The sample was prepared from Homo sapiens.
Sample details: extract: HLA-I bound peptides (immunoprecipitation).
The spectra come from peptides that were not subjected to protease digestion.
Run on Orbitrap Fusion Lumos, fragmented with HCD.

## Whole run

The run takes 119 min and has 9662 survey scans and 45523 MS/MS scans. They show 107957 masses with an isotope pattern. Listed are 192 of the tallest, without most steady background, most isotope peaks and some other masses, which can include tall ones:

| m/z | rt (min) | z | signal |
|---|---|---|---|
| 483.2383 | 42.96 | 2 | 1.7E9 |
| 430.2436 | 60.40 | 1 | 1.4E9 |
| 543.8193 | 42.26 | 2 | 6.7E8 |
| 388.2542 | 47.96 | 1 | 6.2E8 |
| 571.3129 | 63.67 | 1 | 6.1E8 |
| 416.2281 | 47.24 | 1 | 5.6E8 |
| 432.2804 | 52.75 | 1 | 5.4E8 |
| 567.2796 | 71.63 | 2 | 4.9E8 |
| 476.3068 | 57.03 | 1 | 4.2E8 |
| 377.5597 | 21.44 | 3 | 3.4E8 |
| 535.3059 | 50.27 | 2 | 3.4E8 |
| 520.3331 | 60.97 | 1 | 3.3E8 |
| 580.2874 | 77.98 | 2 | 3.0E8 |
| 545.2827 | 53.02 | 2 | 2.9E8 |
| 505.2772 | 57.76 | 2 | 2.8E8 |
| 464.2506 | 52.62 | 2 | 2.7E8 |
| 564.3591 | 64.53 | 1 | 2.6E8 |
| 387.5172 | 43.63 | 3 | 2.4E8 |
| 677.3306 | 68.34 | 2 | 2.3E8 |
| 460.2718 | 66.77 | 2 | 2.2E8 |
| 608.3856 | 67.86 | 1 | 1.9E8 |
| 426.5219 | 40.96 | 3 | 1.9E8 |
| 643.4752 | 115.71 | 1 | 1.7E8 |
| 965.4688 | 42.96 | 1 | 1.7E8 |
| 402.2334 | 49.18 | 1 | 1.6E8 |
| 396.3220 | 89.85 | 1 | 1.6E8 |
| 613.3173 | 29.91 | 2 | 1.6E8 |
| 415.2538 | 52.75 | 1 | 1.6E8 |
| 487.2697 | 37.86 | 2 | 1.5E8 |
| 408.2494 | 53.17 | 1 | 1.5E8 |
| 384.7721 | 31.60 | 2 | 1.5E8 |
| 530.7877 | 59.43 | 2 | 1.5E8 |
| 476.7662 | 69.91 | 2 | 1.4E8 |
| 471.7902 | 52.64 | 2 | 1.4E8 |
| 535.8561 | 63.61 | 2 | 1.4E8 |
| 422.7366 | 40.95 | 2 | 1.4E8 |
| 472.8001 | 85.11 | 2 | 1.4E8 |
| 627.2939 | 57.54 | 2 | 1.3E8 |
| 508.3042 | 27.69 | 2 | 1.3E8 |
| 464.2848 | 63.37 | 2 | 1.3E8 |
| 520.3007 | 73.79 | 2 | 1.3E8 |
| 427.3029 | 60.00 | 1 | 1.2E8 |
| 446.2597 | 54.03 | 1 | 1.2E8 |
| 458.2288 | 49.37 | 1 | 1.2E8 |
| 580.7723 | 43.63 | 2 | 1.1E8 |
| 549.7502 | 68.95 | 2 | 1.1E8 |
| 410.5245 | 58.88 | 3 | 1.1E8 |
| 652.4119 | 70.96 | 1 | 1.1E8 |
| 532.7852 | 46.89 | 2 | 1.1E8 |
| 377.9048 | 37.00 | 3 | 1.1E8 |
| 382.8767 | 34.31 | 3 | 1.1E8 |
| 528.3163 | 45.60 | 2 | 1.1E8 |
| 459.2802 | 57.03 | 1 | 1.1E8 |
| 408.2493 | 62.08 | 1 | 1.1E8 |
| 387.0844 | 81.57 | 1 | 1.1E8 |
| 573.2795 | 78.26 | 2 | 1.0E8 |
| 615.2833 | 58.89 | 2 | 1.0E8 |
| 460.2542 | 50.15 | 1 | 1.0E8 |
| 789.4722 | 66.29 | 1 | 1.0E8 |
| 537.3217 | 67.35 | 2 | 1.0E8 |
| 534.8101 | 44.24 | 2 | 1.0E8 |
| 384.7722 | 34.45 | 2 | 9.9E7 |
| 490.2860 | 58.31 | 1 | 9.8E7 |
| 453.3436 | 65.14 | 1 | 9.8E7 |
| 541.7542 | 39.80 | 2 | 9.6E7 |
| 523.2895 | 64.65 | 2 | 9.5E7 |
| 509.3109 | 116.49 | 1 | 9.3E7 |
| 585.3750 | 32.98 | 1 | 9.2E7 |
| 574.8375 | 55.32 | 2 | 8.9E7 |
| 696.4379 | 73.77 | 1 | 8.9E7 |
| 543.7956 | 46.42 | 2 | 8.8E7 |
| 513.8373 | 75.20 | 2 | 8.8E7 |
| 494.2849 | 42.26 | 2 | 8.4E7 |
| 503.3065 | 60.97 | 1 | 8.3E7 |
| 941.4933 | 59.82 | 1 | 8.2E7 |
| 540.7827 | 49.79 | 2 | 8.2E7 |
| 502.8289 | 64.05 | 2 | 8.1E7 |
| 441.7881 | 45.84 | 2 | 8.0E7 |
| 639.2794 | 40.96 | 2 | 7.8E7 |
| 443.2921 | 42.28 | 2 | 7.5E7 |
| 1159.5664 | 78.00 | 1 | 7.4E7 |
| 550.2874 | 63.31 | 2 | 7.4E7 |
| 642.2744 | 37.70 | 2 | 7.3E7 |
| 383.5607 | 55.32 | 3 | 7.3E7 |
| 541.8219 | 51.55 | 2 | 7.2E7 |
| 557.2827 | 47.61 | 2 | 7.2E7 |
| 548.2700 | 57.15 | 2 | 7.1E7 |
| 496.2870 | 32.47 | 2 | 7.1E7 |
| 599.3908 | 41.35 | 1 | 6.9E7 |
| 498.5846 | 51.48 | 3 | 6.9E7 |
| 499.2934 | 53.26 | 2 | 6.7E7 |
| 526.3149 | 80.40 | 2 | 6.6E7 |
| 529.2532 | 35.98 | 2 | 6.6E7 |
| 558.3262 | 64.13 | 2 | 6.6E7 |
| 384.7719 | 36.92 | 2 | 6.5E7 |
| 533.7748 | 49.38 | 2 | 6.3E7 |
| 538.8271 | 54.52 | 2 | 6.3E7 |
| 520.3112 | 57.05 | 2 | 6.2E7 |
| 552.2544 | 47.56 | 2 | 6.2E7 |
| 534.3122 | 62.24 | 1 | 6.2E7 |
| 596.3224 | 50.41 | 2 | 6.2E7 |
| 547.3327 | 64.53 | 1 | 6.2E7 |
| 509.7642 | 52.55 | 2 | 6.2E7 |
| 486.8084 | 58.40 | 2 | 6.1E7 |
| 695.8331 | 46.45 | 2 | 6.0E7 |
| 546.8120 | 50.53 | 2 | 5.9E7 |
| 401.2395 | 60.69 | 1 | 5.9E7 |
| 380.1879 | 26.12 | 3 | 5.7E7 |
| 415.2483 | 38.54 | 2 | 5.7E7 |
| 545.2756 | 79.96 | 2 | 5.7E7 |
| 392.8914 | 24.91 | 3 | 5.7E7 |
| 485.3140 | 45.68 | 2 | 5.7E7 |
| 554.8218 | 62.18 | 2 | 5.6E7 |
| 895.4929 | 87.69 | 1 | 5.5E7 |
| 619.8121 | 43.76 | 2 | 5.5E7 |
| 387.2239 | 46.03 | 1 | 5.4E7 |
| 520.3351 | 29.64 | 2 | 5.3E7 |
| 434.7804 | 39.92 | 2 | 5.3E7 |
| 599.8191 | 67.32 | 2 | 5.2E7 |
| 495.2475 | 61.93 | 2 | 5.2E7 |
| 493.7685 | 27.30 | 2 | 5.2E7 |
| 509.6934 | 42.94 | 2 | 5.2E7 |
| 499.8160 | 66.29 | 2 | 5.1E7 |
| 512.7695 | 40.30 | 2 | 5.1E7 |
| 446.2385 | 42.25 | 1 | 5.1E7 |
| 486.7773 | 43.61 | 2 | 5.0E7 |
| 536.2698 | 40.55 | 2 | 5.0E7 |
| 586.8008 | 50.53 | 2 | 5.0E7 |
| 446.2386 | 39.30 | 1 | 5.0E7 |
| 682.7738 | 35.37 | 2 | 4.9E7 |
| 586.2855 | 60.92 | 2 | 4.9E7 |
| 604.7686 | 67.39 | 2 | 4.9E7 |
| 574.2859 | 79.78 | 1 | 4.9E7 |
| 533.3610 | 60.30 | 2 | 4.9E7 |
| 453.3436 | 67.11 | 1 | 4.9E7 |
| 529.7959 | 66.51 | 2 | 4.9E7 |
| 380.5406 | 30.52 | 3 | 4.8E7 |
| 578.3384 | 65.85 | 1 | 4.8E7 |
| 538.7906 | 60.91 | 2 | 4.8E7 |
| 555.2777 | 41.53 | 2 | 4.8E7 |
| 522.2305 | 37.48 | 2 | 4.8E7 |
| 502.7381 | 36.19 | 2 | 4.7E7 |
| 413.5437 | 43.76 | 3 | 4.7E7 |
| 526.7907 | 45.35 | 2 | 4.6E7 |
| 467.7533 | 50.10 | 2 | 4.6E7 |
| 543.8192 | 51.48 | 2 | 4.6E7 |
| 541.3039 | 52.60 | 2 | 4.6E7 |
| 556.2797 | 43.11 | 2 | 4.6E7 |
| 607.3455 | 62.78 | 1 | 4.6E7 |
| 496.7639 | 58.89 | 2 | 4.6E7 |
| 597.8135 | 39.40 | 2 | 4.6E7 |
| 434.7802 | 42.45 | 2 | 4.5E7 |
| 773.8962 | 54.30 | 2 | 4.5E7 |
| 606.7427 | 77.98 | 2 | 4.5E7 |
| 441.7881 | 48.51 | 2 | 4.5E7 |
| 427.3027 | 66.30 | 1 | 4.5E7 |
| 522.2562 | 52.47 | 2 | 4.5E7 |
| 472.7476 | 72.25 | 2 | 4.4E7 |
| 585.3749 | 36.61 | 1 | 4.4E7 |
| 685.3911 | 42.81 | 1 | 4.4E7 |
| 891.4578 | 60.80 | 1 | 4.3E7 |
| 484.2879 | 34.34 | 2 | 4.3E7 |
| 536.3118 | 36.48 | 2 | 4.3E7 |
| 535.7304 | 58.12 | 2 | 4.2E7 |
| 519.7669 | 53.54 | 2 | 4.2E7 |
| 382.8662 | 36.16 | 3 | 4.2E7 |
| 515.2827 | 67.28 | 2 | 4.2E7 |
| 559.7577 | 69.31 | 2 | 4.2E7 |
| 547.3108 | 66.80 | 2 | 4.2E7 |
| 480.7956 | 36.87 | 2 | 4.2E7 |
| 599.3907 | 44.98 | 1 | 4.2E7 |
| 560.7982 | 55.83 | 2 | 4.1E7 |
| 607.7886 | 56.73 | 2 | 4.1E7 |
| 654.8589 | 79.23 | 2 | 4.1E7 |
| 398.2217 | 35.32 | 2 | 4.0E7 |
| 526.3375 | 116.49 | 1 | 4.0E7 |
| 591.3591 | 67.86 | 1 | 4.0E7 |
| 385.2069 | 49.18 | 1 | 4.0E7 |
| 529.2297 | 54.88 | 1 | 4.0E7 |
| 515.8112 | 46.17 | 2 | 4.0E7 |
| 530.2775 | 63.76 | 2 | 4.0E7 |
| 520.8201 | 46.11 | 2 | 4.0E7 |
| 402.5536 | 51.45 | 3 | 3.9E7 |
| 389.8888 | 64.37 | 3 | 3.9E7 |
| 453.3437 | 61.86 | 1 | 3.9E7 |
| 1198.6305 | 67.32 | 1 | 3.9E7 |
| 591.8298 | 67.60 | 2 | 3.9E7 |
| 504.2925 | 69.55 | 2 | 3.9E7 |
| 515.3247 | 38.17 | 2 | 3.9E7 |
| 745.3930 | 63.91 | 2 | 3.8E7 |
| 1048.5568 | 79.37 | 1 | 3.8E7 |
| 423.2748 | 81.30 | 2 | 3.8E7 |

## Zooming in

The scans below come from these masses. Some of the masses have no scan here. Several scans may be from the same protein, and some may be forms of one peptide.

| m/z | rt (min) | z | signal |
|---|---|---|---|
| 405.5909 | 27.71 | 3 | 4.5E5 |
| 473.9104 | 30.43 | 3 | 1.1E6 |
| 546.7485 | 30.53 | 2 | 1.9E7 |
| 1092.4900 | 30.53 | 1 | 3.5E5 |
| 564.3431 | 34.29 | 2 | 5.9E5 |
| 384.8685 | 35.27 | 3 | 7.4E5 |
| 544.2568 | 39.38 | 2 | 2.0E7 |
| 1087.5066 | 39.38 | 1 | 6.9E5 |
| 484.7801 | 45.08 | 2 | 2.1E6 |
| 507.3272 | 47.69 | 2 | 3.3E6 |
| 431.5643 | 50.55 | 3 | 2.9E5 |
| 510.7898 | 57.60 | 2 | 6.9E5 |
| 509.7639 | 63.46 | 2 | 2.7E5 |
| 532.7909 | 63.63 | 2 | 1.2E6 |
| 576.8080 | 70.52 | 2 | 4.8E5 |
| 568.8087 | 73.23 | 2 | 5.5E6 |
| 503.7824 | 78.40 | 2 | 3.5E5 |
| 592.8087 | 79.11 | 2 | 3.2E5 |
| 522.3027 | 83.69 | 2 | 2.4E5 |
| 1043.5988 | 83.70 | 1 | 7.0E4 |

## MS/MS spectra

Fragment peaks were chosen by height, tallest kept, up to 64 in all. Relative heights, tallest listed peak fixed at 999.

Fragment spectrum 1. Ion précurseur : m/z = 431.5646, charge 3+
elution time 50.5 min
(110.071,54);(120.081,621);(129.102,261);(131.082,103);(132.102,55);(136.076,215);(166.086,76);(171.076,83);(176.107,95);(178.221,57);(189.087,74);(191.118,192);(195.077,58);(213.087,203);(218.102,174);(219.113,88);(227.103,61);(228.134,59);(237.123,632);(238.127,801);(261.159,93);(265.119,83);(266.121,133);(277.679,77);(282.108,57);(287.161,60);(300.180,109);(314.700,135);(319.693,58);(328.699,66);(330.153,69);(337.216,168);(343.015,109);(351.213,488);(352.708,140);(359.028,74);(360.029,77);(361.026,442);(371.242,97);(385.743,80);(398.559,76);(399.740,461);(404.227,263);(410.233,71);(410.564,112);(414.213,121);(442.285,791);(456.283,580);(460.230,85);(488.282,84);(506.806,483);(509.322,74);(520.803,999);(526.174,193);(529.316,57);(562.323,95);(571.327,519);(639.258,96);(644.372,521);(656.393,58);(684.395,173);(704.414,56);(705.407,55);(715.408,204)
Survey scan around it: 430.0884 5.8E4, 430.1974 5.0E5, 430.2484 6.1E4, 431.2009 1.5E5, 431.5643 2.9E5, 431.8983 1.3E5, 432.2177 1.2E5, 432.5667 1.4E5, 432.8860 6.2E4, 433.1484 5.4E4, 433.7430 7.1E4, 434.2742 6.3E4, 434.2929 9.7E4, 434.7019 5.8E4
ID: RRIQFPIEM[Oxidation]S - 99%
Explained peaks:
277.679 → b(4)++
351.213 → b(5)++
399.740 → b(6)++
456.283 → b(7)++
520.803 → b(8)++
189.087 → y(2)-CH4SO+
684.395 → b(5)-NH3+
410.233 → prec-CH4SO+++
120.081 → immonium F

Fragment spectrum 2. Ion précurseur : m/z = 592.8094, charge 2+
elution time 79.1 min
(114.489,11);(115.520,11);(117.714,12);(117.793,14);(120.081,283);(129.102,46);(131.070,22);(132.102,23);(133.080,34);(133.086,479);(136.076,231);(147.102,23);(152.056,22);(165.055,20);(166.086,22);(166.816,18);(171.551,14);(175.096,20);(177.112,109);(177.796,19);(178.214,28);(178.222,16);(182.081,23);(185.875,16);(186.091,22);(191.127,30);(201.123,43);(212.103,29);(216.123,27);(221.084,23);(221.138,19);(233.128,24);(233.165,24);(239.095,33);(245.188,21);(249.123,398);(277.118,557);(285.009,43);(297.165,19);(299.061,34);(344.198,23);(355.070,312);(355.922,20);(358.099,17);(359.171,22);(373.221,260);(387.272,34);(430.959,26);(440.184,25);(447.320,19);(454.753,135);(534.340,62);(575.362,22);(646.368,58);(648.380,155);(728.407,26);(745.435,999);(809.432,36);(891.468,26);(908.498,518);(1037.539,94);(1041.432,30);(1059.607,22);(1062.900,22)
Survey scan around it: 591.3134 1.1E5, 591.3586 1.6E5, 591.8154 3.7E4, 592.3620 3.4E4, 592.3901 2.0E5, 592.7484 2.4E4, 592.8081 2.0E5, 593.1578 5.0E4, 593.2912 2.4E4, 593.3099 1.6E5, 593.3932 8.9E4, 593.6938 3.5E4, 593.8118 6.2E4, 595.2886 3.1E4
ID: FEYPNFIRV - 99%
Explained peaks:
387.272 → y(3)+
534.340 → y(4)+
648.380 → y(5)+
745.435 → y(6)+
373.221 → y(6)++
908.498 → y(7)+
454.753 → y(7)++
1037.539 → y(8)+
277.118 → b(2)+
440.184 → b(3)+
728.407 → y(6)-NH3+
891.468 → y(7)-NH3+
249.123 → a(2)+
212.103 → int. PN
359.171 → int. PNF
120.081 → immonium F
136.076 → immonium Y

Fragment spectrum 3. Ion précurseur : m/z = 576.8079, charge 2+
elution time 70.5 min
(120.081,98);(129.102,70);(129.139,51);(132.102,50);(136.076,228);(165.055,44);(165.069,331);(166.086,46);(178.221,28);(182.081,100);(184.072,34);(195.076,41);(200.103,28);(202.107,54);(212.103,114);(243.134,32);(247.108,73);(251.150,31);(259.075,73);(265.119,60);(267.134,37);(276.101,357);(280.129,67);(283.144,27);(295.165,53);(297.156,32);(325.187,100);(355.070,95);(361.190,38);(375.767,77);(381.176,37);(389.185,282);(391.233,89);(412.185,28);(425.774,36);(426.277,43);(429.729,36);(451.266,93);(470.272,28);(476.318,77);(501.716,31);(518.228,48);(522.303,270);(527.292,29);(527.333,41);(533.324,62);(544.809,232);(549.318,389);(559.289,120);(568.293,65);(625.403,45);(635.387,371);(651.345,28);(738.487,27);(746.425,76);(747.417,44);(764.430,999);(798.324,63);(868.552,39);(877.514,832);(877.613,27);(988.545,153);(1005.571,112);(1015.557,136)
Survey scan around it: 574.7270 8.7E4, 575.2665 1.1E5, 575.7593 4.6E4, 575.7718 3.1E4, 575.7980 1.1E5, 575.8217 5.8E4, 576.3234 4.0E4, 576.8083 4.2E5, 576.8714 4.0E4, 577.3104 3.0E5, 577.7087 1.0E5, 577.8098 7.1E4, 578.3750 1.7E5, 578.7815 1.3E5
ID: M[Oxidation]QIELARYI - 99%
Explained peaks:
132.102 → y(1)+
295.165 → y(2)+
451.266 → y(3)+
522.303 → y(4)+
635.387 → y(5)+
764.430 → y(6)+
877.514 → y(7)+
1005.571 → y(8)+
276.101 → b(2)+
389.185 → b(3)+
518.228 → b(4)+
429.729 → b(7)++
746.425 → y(6)-H2O+
988.545 → y(8)-NH3+
212.103 → b(2)-CH4SO+
259.075 → b(2)-NH3+
325.187 → b(3)-CH4SO+
361.190 → a(3)+
544.809 → prec-CH4SO++
568.293 → prec-NH3++
243.134 → int. IE
470.272 → int. ELAR
136.076 → immonium Y

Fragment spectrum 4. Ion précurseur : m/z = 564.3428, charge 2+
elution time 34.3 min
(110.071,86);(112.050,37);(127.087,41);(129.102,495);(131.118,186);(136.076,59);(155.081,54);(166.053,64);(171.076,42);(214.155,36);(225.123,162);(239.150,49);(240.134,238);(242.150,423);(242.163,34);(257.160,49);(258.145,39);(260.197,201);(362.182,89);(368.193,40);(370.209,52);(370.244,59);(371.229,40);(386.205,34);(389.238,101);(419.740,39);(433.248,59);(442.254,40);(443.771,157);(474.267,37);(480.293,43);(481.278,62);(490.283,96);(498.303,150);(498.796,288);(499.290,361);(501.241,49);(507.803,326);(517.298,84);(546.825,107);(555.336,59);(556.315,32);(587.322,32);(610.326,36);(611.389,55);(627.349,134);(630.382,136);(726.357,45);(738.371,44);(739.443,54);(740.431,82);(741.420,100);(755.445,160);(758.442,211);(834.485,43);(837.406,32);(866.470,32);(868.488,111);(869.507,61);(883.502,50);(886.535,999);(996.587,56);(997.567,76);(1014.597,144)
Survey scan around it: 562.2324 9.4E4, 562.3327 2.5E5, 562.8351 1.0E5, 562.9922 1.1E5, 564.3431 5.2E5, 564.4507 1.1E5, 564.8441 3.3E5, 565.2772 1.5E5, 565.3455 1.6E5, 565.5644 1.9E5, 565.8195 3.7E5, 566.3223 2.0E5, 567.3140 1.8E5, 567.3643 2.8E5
ID: IQKQLQEKI - 99%
Explained peaks:
260.197 → y(2)+
389.238 → y(3)+
517.298 → y(4)+
630.382 → y(5)+
758.442 → y(6)+
886.535 → y(7)+
443.771 → y(7)++
1014.597 → y(8)+
507.803 → y(8)++
242.150 → b(2)+
370.244 → b(3)+
498.303 → b(4)+
611.389 → b(5)+
739.443 → b(6)+
868.488 → b(7)+
996.587 → b(8)+
498.796 → b(8)++
371.229 → y(3)-H2O+
499.290 → y(4)-H2O+
740.431 → y(6)-H2O+
741.420 → y(6)-NH3+
869.507 → y(7)-NH3+
997.567 → y(8)-NH3+
225.123 → b(2)-NH3+
480.293 → b(4)-H2O+
481.278 → b(4)-NH3+
490.283 → b(8)-NH3++
214.155 → a(2)+
555.336 → prec-H2O++
240.134 → int. EK-H2O
257.160 → int. QK
258.145 → int. EK
368.193 → int. QEK-H2O
370.209 → int. QLQ
386.205 → int. QEK

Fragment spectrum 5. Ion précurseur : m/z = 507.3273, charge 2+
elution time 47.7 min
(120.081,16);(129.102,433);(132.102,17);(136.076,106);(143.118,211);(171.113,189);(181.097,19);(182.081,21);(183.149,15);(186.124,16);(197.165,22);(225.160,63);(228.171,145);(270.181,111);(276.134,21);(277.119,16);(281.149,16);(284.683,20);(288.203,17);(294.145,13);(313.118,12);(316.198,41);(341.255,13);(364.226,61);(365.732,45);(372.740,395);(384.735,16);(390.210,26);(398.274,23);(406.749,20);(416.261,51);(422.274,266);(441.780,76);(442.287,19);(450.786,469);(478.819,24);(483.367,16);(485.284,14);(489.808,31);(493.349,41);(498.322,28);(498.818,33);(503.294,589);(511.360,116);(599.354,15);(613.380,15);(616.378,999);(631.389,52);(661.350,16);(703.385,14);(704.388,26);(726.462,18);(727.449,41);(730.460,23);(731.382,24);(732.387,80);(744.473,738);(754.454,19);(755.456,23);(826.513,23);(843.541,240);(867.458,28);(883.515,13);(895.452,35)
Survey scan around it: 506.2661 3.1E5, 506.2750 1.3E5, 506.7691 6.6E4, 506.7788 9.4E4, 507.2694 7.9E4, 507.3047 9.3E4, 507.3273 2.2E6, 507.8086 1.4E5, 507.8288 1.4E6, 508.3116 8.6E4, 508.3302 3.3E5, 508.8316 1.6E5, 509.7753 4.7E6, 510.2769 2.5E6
ID: GLVKLSQRI - 99%
Explained peaks:
132.102 → y(1)+
288.203 → y(2)+
416.261 → y(3)+
503.294 → y(4)+
616.378 → y(5)+
744.473 → y(6)+
372.740 → y(6)++
843.541 → y(7)+
422.274 → y(7)++
478.819 → y(8)++
171.113 → b(2)+
270.181 → b(3)+
398.274 → b(4)+
511.360 → b(5)+
441.780 → b(8)++
485.284 → y(4)-H2O+
599.354 → y(5)-NH3+
727.449 → y(6)-NH3+
364.226 → y(6)-NH3++
826.513 → y(7)-NH3+
493.349 → b(5)-H2O+
143.118 → a(2)+
483.367 → a(5)+
498.322 → prec-H2O++
498.818 → prec-NH3++
228.171 → int. VK
341.255 → int. LVK

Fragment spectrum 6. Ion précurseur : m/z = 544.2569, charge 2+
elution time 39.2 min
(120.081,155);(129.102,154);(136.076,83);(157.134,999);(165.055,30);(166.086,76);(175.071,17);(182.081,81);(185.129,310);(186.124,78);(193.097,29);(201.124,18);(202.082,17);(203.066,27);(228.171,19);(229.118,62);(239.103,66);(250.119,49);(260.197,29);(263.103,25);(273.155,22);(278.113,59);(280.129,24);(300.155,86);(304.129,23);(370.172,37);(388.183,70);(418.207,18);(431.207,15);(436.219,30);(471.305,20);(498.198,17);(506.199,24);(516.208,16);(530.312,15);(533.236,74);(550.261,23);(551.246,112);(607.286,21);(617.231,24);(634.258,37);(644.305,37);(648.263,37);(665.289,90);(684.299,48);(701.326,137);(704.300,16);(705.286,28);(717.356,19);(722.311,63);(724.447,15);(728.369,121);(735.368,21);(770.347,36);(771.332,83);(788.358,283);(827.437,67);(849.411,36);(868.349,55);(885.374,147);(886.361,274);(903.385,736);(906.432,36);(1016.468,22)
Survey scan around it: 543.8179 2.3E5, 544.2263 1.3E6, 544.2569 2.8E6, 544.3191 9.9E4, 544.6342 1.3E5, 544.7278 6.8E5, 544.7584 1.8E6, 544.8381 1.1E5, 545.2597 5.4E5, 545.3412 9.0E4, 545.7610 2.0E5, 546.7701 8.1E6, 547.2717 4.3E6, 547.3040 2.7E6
ID: ALDSGKYNGY - 99%
Explained peaks:
182.081 → y(1)+
239.103 → y(2)+
516.208 → y(4)+
644.305 → y(5)+
701.326 → y(6)+
788.358 → y(7)+
903.385 → y(8)+
1016.468 → y(9)+
185.129 → b(2)+
300.155 → b(3)+
735.368 → b(7)+
849.411 → b(8)+
906.432 → b(9)+
498.198 → y(4)-H2O+
684.299 → y(6)-NH3+
770.347 → y(7)-H2O+
771.332 → y(7)-NH3+
885.374 → y(8)-H2O+
886.361 → y(8)-NH3+
717.356 → b(7)-H2O+
157.134 → a(2)+
175.071 → int. DS-CO
186.124 → int. GK
201.124 → int. LD-CO
203.066 → int. DS
229.118 → int. LD
250.119 → int. YN-CO
273.155 → int. SGK
278.113 → int. YN
388.183 → int. DSGK
436.219 → int. SGKY
136.076 → immonium Y

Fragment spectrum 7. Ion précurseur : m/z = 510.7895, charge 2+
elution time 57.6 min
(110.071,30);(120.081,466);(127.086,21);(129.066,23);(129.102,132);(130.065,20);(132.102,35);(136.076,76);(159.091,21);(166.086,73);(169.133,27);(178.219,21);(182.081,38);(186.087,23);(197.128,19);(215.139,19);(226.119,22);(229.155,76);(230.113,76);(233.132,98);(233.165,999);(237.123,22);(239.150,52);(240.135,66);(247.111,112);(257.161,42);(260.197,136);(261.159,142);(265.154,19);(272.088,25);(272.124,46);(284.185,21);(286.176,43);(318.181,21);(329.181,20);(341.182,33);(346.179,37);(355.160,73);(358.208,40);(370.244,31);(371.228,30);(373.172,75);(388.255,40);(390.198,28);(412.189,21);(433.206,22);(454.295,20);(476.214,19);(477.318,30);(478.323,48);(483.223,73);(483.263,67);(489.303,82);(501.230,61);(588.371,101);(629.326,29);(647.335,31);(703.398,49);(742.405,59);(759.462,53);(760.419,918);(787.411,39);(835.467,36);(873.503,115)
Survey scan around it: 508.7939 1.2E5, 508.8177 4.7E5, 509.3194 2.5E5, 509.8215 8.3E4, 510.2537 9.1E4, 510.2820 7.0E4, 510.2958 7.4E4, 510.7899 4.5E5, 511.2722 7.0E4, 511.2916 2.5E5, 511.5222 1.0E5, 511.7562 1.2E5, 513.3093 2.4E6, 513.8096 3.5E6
ID: FIGDVTQKI - 99%
Explained peaks:
132.102 → y(1)+
260.197 → y(2)+
388.255 → y(3)+
489.303 → y(4)+
588.371 → y(5)+
703.398 → y(6)+
760.419 → y(7)+
873.503 → y(8)+
261.159 → b(2)+
318.181 → b(3)+
433.206 → b(4)+
370.244 → y(3)-H2O+
371.228 → y(3)-NH3+
286.176 → y(5)-NH3++
742.405 → y(7)-H2O+
233.165 → a(2)+
230.113 → int. TQ
257.161 → int. QK
272.124 → int. GDV
329.181 → int. VTQ
358.208 → int. TQK
373.172 → int. GDVT
120.081 → immonium F

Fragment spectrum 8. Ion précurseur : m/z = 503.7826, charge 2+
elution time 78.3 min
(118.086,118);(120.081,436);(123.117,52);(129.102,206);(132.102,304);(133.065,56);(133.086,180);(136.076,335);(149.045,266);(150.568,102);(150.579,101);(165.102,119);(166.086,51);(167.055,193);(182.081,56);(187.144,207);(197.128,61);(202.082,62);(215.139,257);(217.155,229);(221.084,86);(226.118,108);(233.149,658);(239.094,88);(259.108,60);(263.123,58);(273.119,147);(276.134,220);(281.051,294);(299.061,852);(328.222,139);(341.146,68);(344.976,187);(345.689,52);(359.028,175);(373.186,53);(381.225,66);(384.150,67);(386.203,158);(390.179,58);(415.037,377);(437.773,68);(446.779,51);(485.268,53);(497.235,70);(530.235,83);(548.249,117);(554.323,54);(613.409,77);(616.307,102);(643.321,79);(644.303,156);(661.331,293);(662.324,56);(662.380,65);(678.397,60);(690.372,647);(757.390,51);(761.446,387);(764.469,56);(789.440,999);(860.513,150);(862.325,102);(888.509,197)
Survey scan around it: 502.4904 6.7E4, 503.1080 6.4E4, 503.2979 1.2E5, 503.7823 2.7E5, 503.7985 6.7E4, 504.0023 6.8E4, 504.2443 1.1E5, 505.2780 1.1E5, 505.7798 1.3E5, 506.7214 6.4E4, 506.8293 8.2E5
ID: FQNSAILTI - 99%
Explained peaks:
132.102 → y(1)+
233.149 → y(2)+
276.134 → b(2)+
390.179 → b(3)+
548.249 → b(5)+
661.331 → b(6)+
215.139 → y(2)-H2O+
328.222 → y(3)-H2O+
259.108 → b(2)-NH3+
530.235 → b(5)-H2O+
643.321 → b(6)-H2O+
644.303 → b(6)-NH3+
757.390 → b(7)-NH3+
273.119 → int. NSA
386.203 → int. NSAI
120.081 → immonium F

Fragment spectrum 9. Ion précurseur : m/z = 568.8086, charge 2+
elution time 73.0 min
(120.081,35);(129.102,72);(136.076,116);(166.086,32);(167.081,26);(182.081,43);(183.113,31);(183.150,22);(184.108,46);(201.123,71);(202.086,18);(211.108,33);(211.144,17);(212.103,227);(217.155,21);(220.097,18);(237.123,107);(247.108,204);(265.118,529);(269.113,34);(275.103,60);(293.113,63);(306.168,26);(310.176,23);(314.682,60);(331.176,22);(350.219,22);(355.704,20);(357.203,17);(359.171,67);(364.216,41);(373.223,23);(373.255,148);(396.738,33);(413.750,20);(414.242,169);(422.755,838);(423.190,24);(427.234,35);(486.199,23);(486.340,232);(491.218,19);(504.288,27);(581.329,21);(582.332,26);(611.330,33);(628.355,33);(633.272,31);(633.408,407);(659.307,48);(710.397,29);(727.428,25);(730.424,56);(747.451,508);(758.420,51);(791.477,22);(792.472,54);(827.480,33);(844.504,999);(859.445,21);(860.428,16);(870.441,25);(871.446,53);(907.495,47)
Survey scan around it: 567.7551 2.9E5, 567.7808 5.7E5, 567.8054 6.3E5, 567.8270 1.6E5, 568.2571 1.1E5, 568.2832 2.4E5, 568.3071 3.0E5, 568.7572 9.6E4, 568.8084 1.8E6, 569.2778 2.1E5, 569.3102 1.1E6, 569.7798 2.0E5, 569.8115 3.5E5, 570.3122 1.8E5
ID: EYPNFIRVV - 99%
Explained peaks:
217.155 → y(2)+
373.255 → y(3)+
486.340 → y(4)+
633.408 → y(5)+
747.451 → y(6)+
844.504 → y(7)+
422.755 → y(7)++
504.288 → y(8)++
293.113 → b(2)+
730.424 → y(6)-NH3+
827.480 → y(7)-NH3+
414.242 → y(7)-NH3++
275.103 → b(2)-H2O+
486.199 → b(4)-H2O+
633.272 → b(5)-H2O+
265.118 → a(2)+
184.108 → int. PN-CO
212.103 → int. PN
359.171 → int. PNF
628.355 → int. PNFIR
727.428 → int. PNFIRV
120.081 → immonium F
136.076 → immonium Y

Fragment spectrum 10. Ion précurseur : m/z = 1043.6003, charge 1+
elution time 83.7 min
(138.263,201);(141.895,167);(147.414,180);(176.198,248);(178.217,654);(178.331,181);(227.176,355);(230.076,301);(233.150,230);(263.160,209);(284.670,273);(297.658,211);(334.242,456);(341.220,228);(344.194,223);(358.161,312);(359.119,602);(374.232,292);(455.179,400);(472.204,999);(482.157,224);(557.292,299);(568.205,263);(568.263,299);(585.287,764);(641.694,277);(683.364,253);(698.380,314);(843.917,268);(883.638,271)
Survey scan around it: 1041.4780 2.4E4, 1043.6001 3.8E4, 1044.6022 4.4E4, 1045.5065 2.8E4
ID: ILNDEIITI - 99%
Explained peaks:
233.150 → y(2)+
227.176 → b(2)+
341.220 → b(3)+
585.287 → b(5)+
698.380 → b(6)+
568.263 → b(5)-NH3+
557.292 → a(5)+
358.161 → int. DEI
359.119 → int. NDE
472.204 → int. LNDE

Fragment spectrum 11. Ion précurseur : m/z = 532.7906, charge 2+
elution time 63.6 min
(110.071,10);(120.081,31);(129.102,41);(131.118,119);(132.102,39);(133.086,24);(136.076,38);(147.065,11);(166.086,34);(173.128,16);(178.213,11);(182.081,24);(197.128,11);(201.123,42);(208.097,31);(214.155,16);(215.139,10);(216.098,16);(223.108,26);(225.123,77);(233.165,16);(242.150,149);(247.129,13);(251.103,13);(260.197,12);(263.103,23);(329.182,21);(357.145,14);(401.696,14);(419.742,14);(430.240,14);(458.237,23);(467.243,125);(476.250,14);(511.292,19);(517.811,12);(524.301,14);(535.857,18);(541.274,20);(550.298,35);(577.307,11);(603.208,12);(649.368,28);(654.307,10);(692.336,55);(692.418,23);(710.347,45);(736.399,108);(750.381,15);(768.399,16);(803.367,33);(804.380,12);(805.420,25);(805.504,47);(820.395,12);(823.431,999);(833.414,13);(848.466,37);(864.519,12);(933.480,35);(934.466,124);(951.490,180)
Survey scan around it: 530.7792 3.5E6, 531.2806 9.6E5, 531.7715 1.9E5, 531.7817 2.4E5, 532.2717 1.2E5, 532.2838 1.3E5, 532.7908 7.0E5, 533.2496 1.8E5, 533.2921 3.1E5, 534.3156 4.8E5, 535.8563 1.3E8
ID: IQSSVRFDL - 99%
Explained peaks:
132.102 → y(1)+
247.129 → y(2)+
550.298 → y(4)+
649.368 → y(5)+
736.399 → y(6)+
823.431 → y(7)+
951.490 → y(8)+
476.250 → y(8)++
242.150 → b(2)+
329.182 → b(3)+
933.480 → b(8)+
467.243 → b(8)++
805.420 → y(7)-H2O+
934.466 → y(8)-NH3+
225.123 → b(2)-NH3+
458.237 → b(8)-H2O++
214.155 → a(2)+
216.098 → int. QS
263.103 → int. FD
430.240 → int. SSVR
120.081 → immonium F

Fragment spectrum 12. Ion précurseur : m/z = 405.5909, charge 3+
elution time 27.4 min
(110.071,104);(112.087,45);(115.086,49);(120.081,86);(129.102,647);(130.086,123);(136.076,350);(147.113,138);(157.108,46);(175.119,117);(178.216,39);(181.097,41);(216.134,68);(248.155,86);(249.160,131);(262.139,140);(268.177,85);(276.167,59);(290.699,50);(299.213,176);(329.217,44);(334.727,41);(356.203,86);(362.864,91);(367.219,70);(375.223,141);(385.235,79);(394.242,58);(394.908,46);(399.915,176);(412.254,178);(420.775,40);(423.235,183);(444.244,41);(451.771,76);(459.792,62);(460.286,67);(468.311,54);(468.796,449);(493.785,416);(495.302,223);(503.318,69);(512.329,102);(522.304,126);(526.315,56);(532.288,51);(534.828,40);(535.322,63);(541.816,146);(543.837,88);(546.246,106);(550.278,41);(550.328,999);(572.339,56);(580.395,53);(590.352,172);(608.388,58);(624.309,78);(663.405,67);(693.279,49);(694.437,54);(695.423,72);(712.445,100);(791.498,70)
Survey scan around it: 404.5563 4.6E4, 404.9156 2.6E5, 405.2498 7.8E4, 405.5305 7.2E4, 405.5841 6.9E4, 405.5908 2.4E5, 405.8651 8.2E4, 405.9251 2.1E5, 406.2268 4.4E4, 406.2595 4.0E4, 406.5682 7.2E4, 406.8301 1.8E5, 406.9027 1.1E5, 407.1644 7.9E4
ID: KRINLSKIDK - 99%
Explained peaks:
147.113 → y(1)+
262.139 → y(2)+
375.223 → y(3)+
503.318 → y(4)+
590.352 → y(5)+
543.837 → y(9)++
512.329 → b(4)+
712.445 → b(6)+
420.775 → b(7)++
534.828 → b(9)++
129.102 → y(1)-H2O+
130.086 → y(1)-NH3+
572.339 → y(5)-H2O+
535.322 → y(9)-NH3++
268.177 → b(2)-NH3+
495.302 → b(4)-NH3+
248.155 → b(4)-NH3++
608.388 → b(5)-NH3+
694.437 → b(6)-H2O+
695.423 → b(6)-NH3+
468.311 → b(8)-H2O++
526.315 → b(9)-NH3++
399.915 → prec-NH3+++
329.217 → int. LSK
444.244 → int. SKID
112.087 → immonium R-NH3

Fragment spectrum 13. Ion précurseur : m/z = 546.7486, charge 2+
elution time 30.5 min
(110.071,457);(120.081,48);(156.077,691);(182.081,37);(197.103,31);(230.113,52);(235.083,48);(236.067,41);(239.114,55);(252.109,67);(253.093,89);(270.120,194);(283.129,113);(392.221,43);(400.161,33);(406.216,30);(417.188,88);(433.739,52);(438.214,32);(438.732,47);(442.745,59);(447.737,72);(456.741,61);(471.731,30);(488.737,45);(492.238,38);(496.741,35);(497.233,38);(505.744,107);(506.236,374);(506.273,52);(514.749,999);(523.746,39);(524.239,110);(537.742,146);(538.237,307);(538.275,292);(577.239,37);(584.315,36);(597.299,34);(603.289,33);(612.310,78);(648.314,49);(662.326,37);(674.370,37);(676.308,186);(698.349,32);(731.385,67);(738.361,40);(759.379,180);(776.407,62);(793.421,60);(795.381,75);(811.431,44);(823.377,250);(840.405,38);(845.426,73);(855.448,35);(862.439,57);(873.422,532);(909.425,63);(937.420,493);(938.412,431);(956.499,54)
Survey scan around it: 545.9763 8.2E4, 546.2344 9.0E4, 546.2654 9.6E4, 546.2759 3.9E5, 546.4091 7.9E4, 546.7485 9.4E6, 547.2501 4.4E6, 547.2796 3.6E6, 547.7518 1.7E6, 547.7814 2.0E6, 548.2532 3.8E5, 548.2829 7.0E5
ID: GRM[Oxidation]ESVFNH - 99%
Explained peaks:
156.077 → y(1)+
270.120 → y(2)+
417.188 → y(3)+
603.289 → y(5)+
577.239 → b(5)+
676.308 → b(6)+
823.377 → b(7)+
937.420 → b(8)+
252.109 → y(2)-H2O+
253.093 → y(2)-NH3+
400.161 → y(3)-NH3+
197.103 → b(2)-NH3+
612.310 → b(6)-CH4SO+
759.379 → b(7)-CH4SO+
873.422 → b(8)-CH4SO+
648.314 → a(6)+
795.381 → a(7)+
909.425 → a(8)+
514.749 → prec-CH4SO++
537.742 → prec-H2O++
538.237 → prec-NH3++
110.071 → immonium H
120.081 → immonium F

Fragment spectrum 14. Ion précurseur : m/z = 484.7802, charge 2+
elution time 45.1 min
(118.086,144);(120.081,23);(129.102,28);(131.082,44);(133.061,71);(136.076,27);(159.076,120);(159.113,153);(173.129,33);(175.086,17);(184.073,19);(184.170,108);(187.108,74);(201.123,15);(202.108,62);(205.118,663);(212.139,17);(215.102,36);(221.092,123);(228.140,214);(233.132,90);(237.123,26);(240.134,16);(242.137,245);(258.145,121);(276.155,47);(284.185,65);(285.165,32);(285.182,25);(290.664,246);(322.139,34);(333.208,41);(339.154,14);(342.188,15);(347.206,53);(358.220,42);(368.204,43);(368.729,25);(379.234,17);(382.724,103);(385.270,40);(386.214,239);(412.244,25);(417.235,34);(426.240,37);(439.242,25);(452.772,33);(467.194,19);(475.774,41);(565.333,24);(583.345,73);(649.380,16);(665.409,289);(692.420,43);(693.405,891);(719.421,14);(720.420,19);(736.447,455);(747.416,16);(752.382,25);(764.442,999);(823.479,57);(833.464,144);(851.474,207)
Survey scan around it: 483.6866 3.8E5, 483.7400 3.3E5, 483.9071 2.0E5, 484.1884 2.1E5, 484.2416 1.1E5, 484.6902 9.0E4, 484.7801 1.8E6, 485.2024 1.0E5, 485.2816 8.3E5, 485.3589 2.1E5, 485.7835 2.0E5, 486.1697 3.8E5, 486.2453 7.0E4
ID: RQTPPLASV - 99%
Explained peaks:
118.086 → y(1)+
205.118 → y(2)+
276.155 → y(3)+
583.345 → y(6)+
285.165 → b(2)+
386.214 → b(3)+
242.137 → b(4)++
290.664 → b(5)++
693.405 → b(6)+
347.206 → b(6)++
764.442 → b(7)+
382.724 → b(7)++
851.474 → b(8)+
426.240 → b(8)++
187.108 → y(2)-H2O+
258.145 → y(3)-H2O+
565.333 → y(6)-H2O+
368.204 → b(3)-H2O+
233.132 → b(4)-H2O++
747.416 → b(7)-NH3+
833.464 → b(8)-H2O+
417.235 → b(8)-H2O++
358.220 → a(3)+
665.409 → a(6)+
736.447 → a(7)+
823.479 → a(8)+
475.774 → prec-H2O++
131.082 → int. AS-CO
159.076 → int. AS
379.234 → int. PPLA

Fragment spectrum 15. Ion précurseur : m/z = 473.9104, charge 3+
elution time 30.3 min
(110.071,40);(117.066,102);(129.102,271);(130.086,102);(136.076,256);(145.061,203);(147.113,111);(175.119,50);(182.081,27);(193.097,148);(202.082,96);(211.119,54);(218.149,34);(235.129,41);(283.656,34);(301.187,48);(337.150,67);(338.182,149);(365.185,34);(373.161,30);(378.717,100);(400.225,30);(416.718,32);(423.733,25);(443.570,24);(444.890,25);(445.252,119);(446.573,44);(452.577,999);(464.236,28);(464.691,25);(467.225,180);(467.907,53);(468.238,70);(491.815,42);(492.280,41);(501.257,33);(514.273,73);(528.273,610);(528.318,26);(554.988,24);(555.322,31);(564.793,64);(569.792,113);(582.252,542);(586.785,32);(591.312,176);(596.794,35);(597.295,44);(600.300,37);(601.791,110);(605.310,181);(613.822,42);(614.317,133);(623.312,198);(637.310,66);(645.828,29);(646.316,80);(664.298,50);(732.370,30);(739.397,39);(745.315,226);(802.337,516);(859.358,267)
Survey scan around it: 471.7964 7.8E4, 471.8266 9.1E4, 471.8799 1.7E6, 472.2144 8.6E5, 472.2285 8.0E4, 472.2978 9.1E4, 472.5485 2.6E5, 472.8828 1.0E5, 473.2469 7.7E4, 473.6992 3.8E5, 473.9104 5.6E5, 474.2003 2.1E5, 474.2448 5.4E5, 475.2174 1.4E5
ID: ARWSVRPSDM[Oxidation]AK - 99%
Explained peaks:
147.113 → y(1)+
218.149 → y(2)+
365.185 → y(3)+
664.298 → y(6)+
596.794 → y(10)++
501.257 → b(4)+
378.717 → b(6)++
528.273 → b(9)++
601.791 → b(10)++
637.310 → b(11)++
129.102 → y(1)-H2O+
130.086 → y(1)-NH3+
301.187 → y(3)-CH4SO+
600.300 → y(6)-CH4SO+
564.793 → y(10)-CH4SO++
211.119 → b(2)-NH3+
739.397 → b(6)-NH3+
452.577 → prec-CH4SO+++
467.907 → prec-H2O+++
468.238 → prec-NH3+++
597.295 → y(10)++ M+1

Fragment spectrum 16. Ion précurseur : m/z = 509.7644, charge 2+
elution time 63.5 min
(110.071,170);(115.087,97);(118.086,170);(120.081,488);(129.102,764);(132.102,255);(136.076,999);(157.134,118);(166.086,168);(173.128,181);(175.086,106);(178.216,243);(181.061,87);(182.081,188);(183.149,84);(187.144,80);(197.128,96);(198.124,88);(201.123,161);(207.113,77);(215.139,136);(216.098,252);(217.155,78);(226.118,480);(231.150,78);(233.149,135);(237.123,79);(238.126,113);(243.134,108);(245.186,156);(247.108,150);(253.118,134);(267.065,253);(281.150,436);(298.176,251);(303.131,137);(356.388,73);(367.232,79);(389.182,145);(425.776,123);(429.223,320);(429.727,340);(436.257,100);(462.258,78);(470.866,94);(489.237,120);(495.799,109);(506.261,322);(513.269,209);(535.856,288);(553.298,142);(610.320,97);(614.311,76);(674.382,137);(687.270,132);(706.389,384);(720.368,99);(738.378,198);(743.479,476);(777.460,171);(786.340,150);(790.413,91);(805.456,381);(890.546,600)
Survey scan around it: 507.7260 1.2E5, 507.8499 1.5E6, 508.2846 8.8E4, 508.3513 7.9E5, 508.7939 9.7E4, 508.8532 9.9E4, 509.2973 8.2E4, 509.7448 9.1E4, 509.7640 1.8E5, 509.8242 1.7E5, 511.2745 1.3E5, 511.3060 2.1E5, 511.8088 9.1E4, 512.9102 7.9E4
ID: SQSPLPQYV - 99%
Explained peaks:
118.086 → y(1)+
281.150 → y(2)+
506.261 → y(4)+
216.098 → b(2)+
303.131 → b(3)+
513.269 → b(5)+
610.320 → b(6)+
738.378 → b(7)+
489.237 → y(4)-NH3+
720.368 → b(7)-H2O+
298.176 → int. SPL
389.182 → int. PQY
436.257 → int. PLPQ
136.076 → immonium Y

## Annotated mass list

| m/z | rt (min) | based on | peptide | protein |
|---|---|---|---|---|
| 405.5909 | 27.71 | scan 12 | KRINLSKIDK | CYFIP1 (or a close relative) |
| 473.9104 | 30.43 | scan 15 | ARWSVRPSDM[Oxidation]AK | TAT |
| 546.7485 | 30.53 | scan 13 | GRM[Oxidation]ESVFNH | CYFIP1 |
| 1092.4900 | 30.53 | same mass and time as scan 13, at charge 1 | GRM[Oxidation]ESVFNH | CYFIP1 |
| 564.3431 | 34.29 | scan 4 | IQKQLQEKI | ITGAD |
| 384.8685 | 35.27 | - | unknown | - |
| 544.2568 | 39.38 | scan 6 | ALDSGKYNGY | TAT |
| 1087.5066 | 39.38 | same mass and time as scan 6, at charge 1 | ALDSGKYNGY | TAT |
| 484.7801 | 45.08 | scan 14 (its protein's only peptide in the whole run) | RQTPPLASV | IL15RA (rests on one peptide) |
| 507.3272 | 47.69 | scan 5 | GLVKLSQRI | TAT |
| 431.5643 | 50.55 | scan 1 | RRIQFPIEM[Oxidation]S | CYFIP1 (or a close relative) |
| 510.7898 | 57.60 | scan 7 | FIGDVTQKI | YEATS2 |
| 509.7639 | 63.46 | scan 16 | SQSPLPQYV | YEATS2 |
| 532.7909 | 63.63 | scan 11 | IQSSVRFDL | ITGAD |
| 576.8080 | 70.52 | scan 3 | M[Oxidation]QIELARYI | CYFIP1 (or a close relative) |
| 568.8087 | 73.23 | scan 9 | EYPNFIRVV | TAT |
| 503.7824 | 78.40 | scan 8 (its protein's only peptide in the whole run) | FQNSAILTI | C5 (rests on one peptide) |
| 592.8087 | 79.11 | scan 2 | FEYPNFIRV | TAT |
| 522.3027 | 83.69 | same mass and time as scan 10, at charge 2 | ILNDEIITI | CYFIP1 |
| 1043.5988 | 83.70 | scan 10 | ILNDEIITI | CYFIP1 |

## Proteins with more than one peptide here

- Scans 1, 3, 10, 12 and 13: 5 peptides of Cytoplasmic FMR1-interacting protein 1 (CYFIP1, Q7L576). These scans cover residues 288-297, 311-319, 466-474, 634-643 and 1213-1221 of its 1253 residues. 3 of the peptides could also come from a close relative.
- Scans 2, 5, 6, 9 and 15: 5 peptides of Tyrosine aminotransferase (TAT, P17735). These scans cover residues 39-50, 100-109, 308-316 and 410-419 of its 454 residues.
- Scans 4 and 11: 2 peptides of Integrin alpha-D (ITGAD, Q13349). These scans cover residues 324-332 and 668-676 of its 1161 residues.
- Scans 7 and 16: 2 peptides of YEATS domain-containing protein 2 (YEATS2, Q9ULM3). These scans cover residues 608-616 and 1330-1338 of its 1422 residues.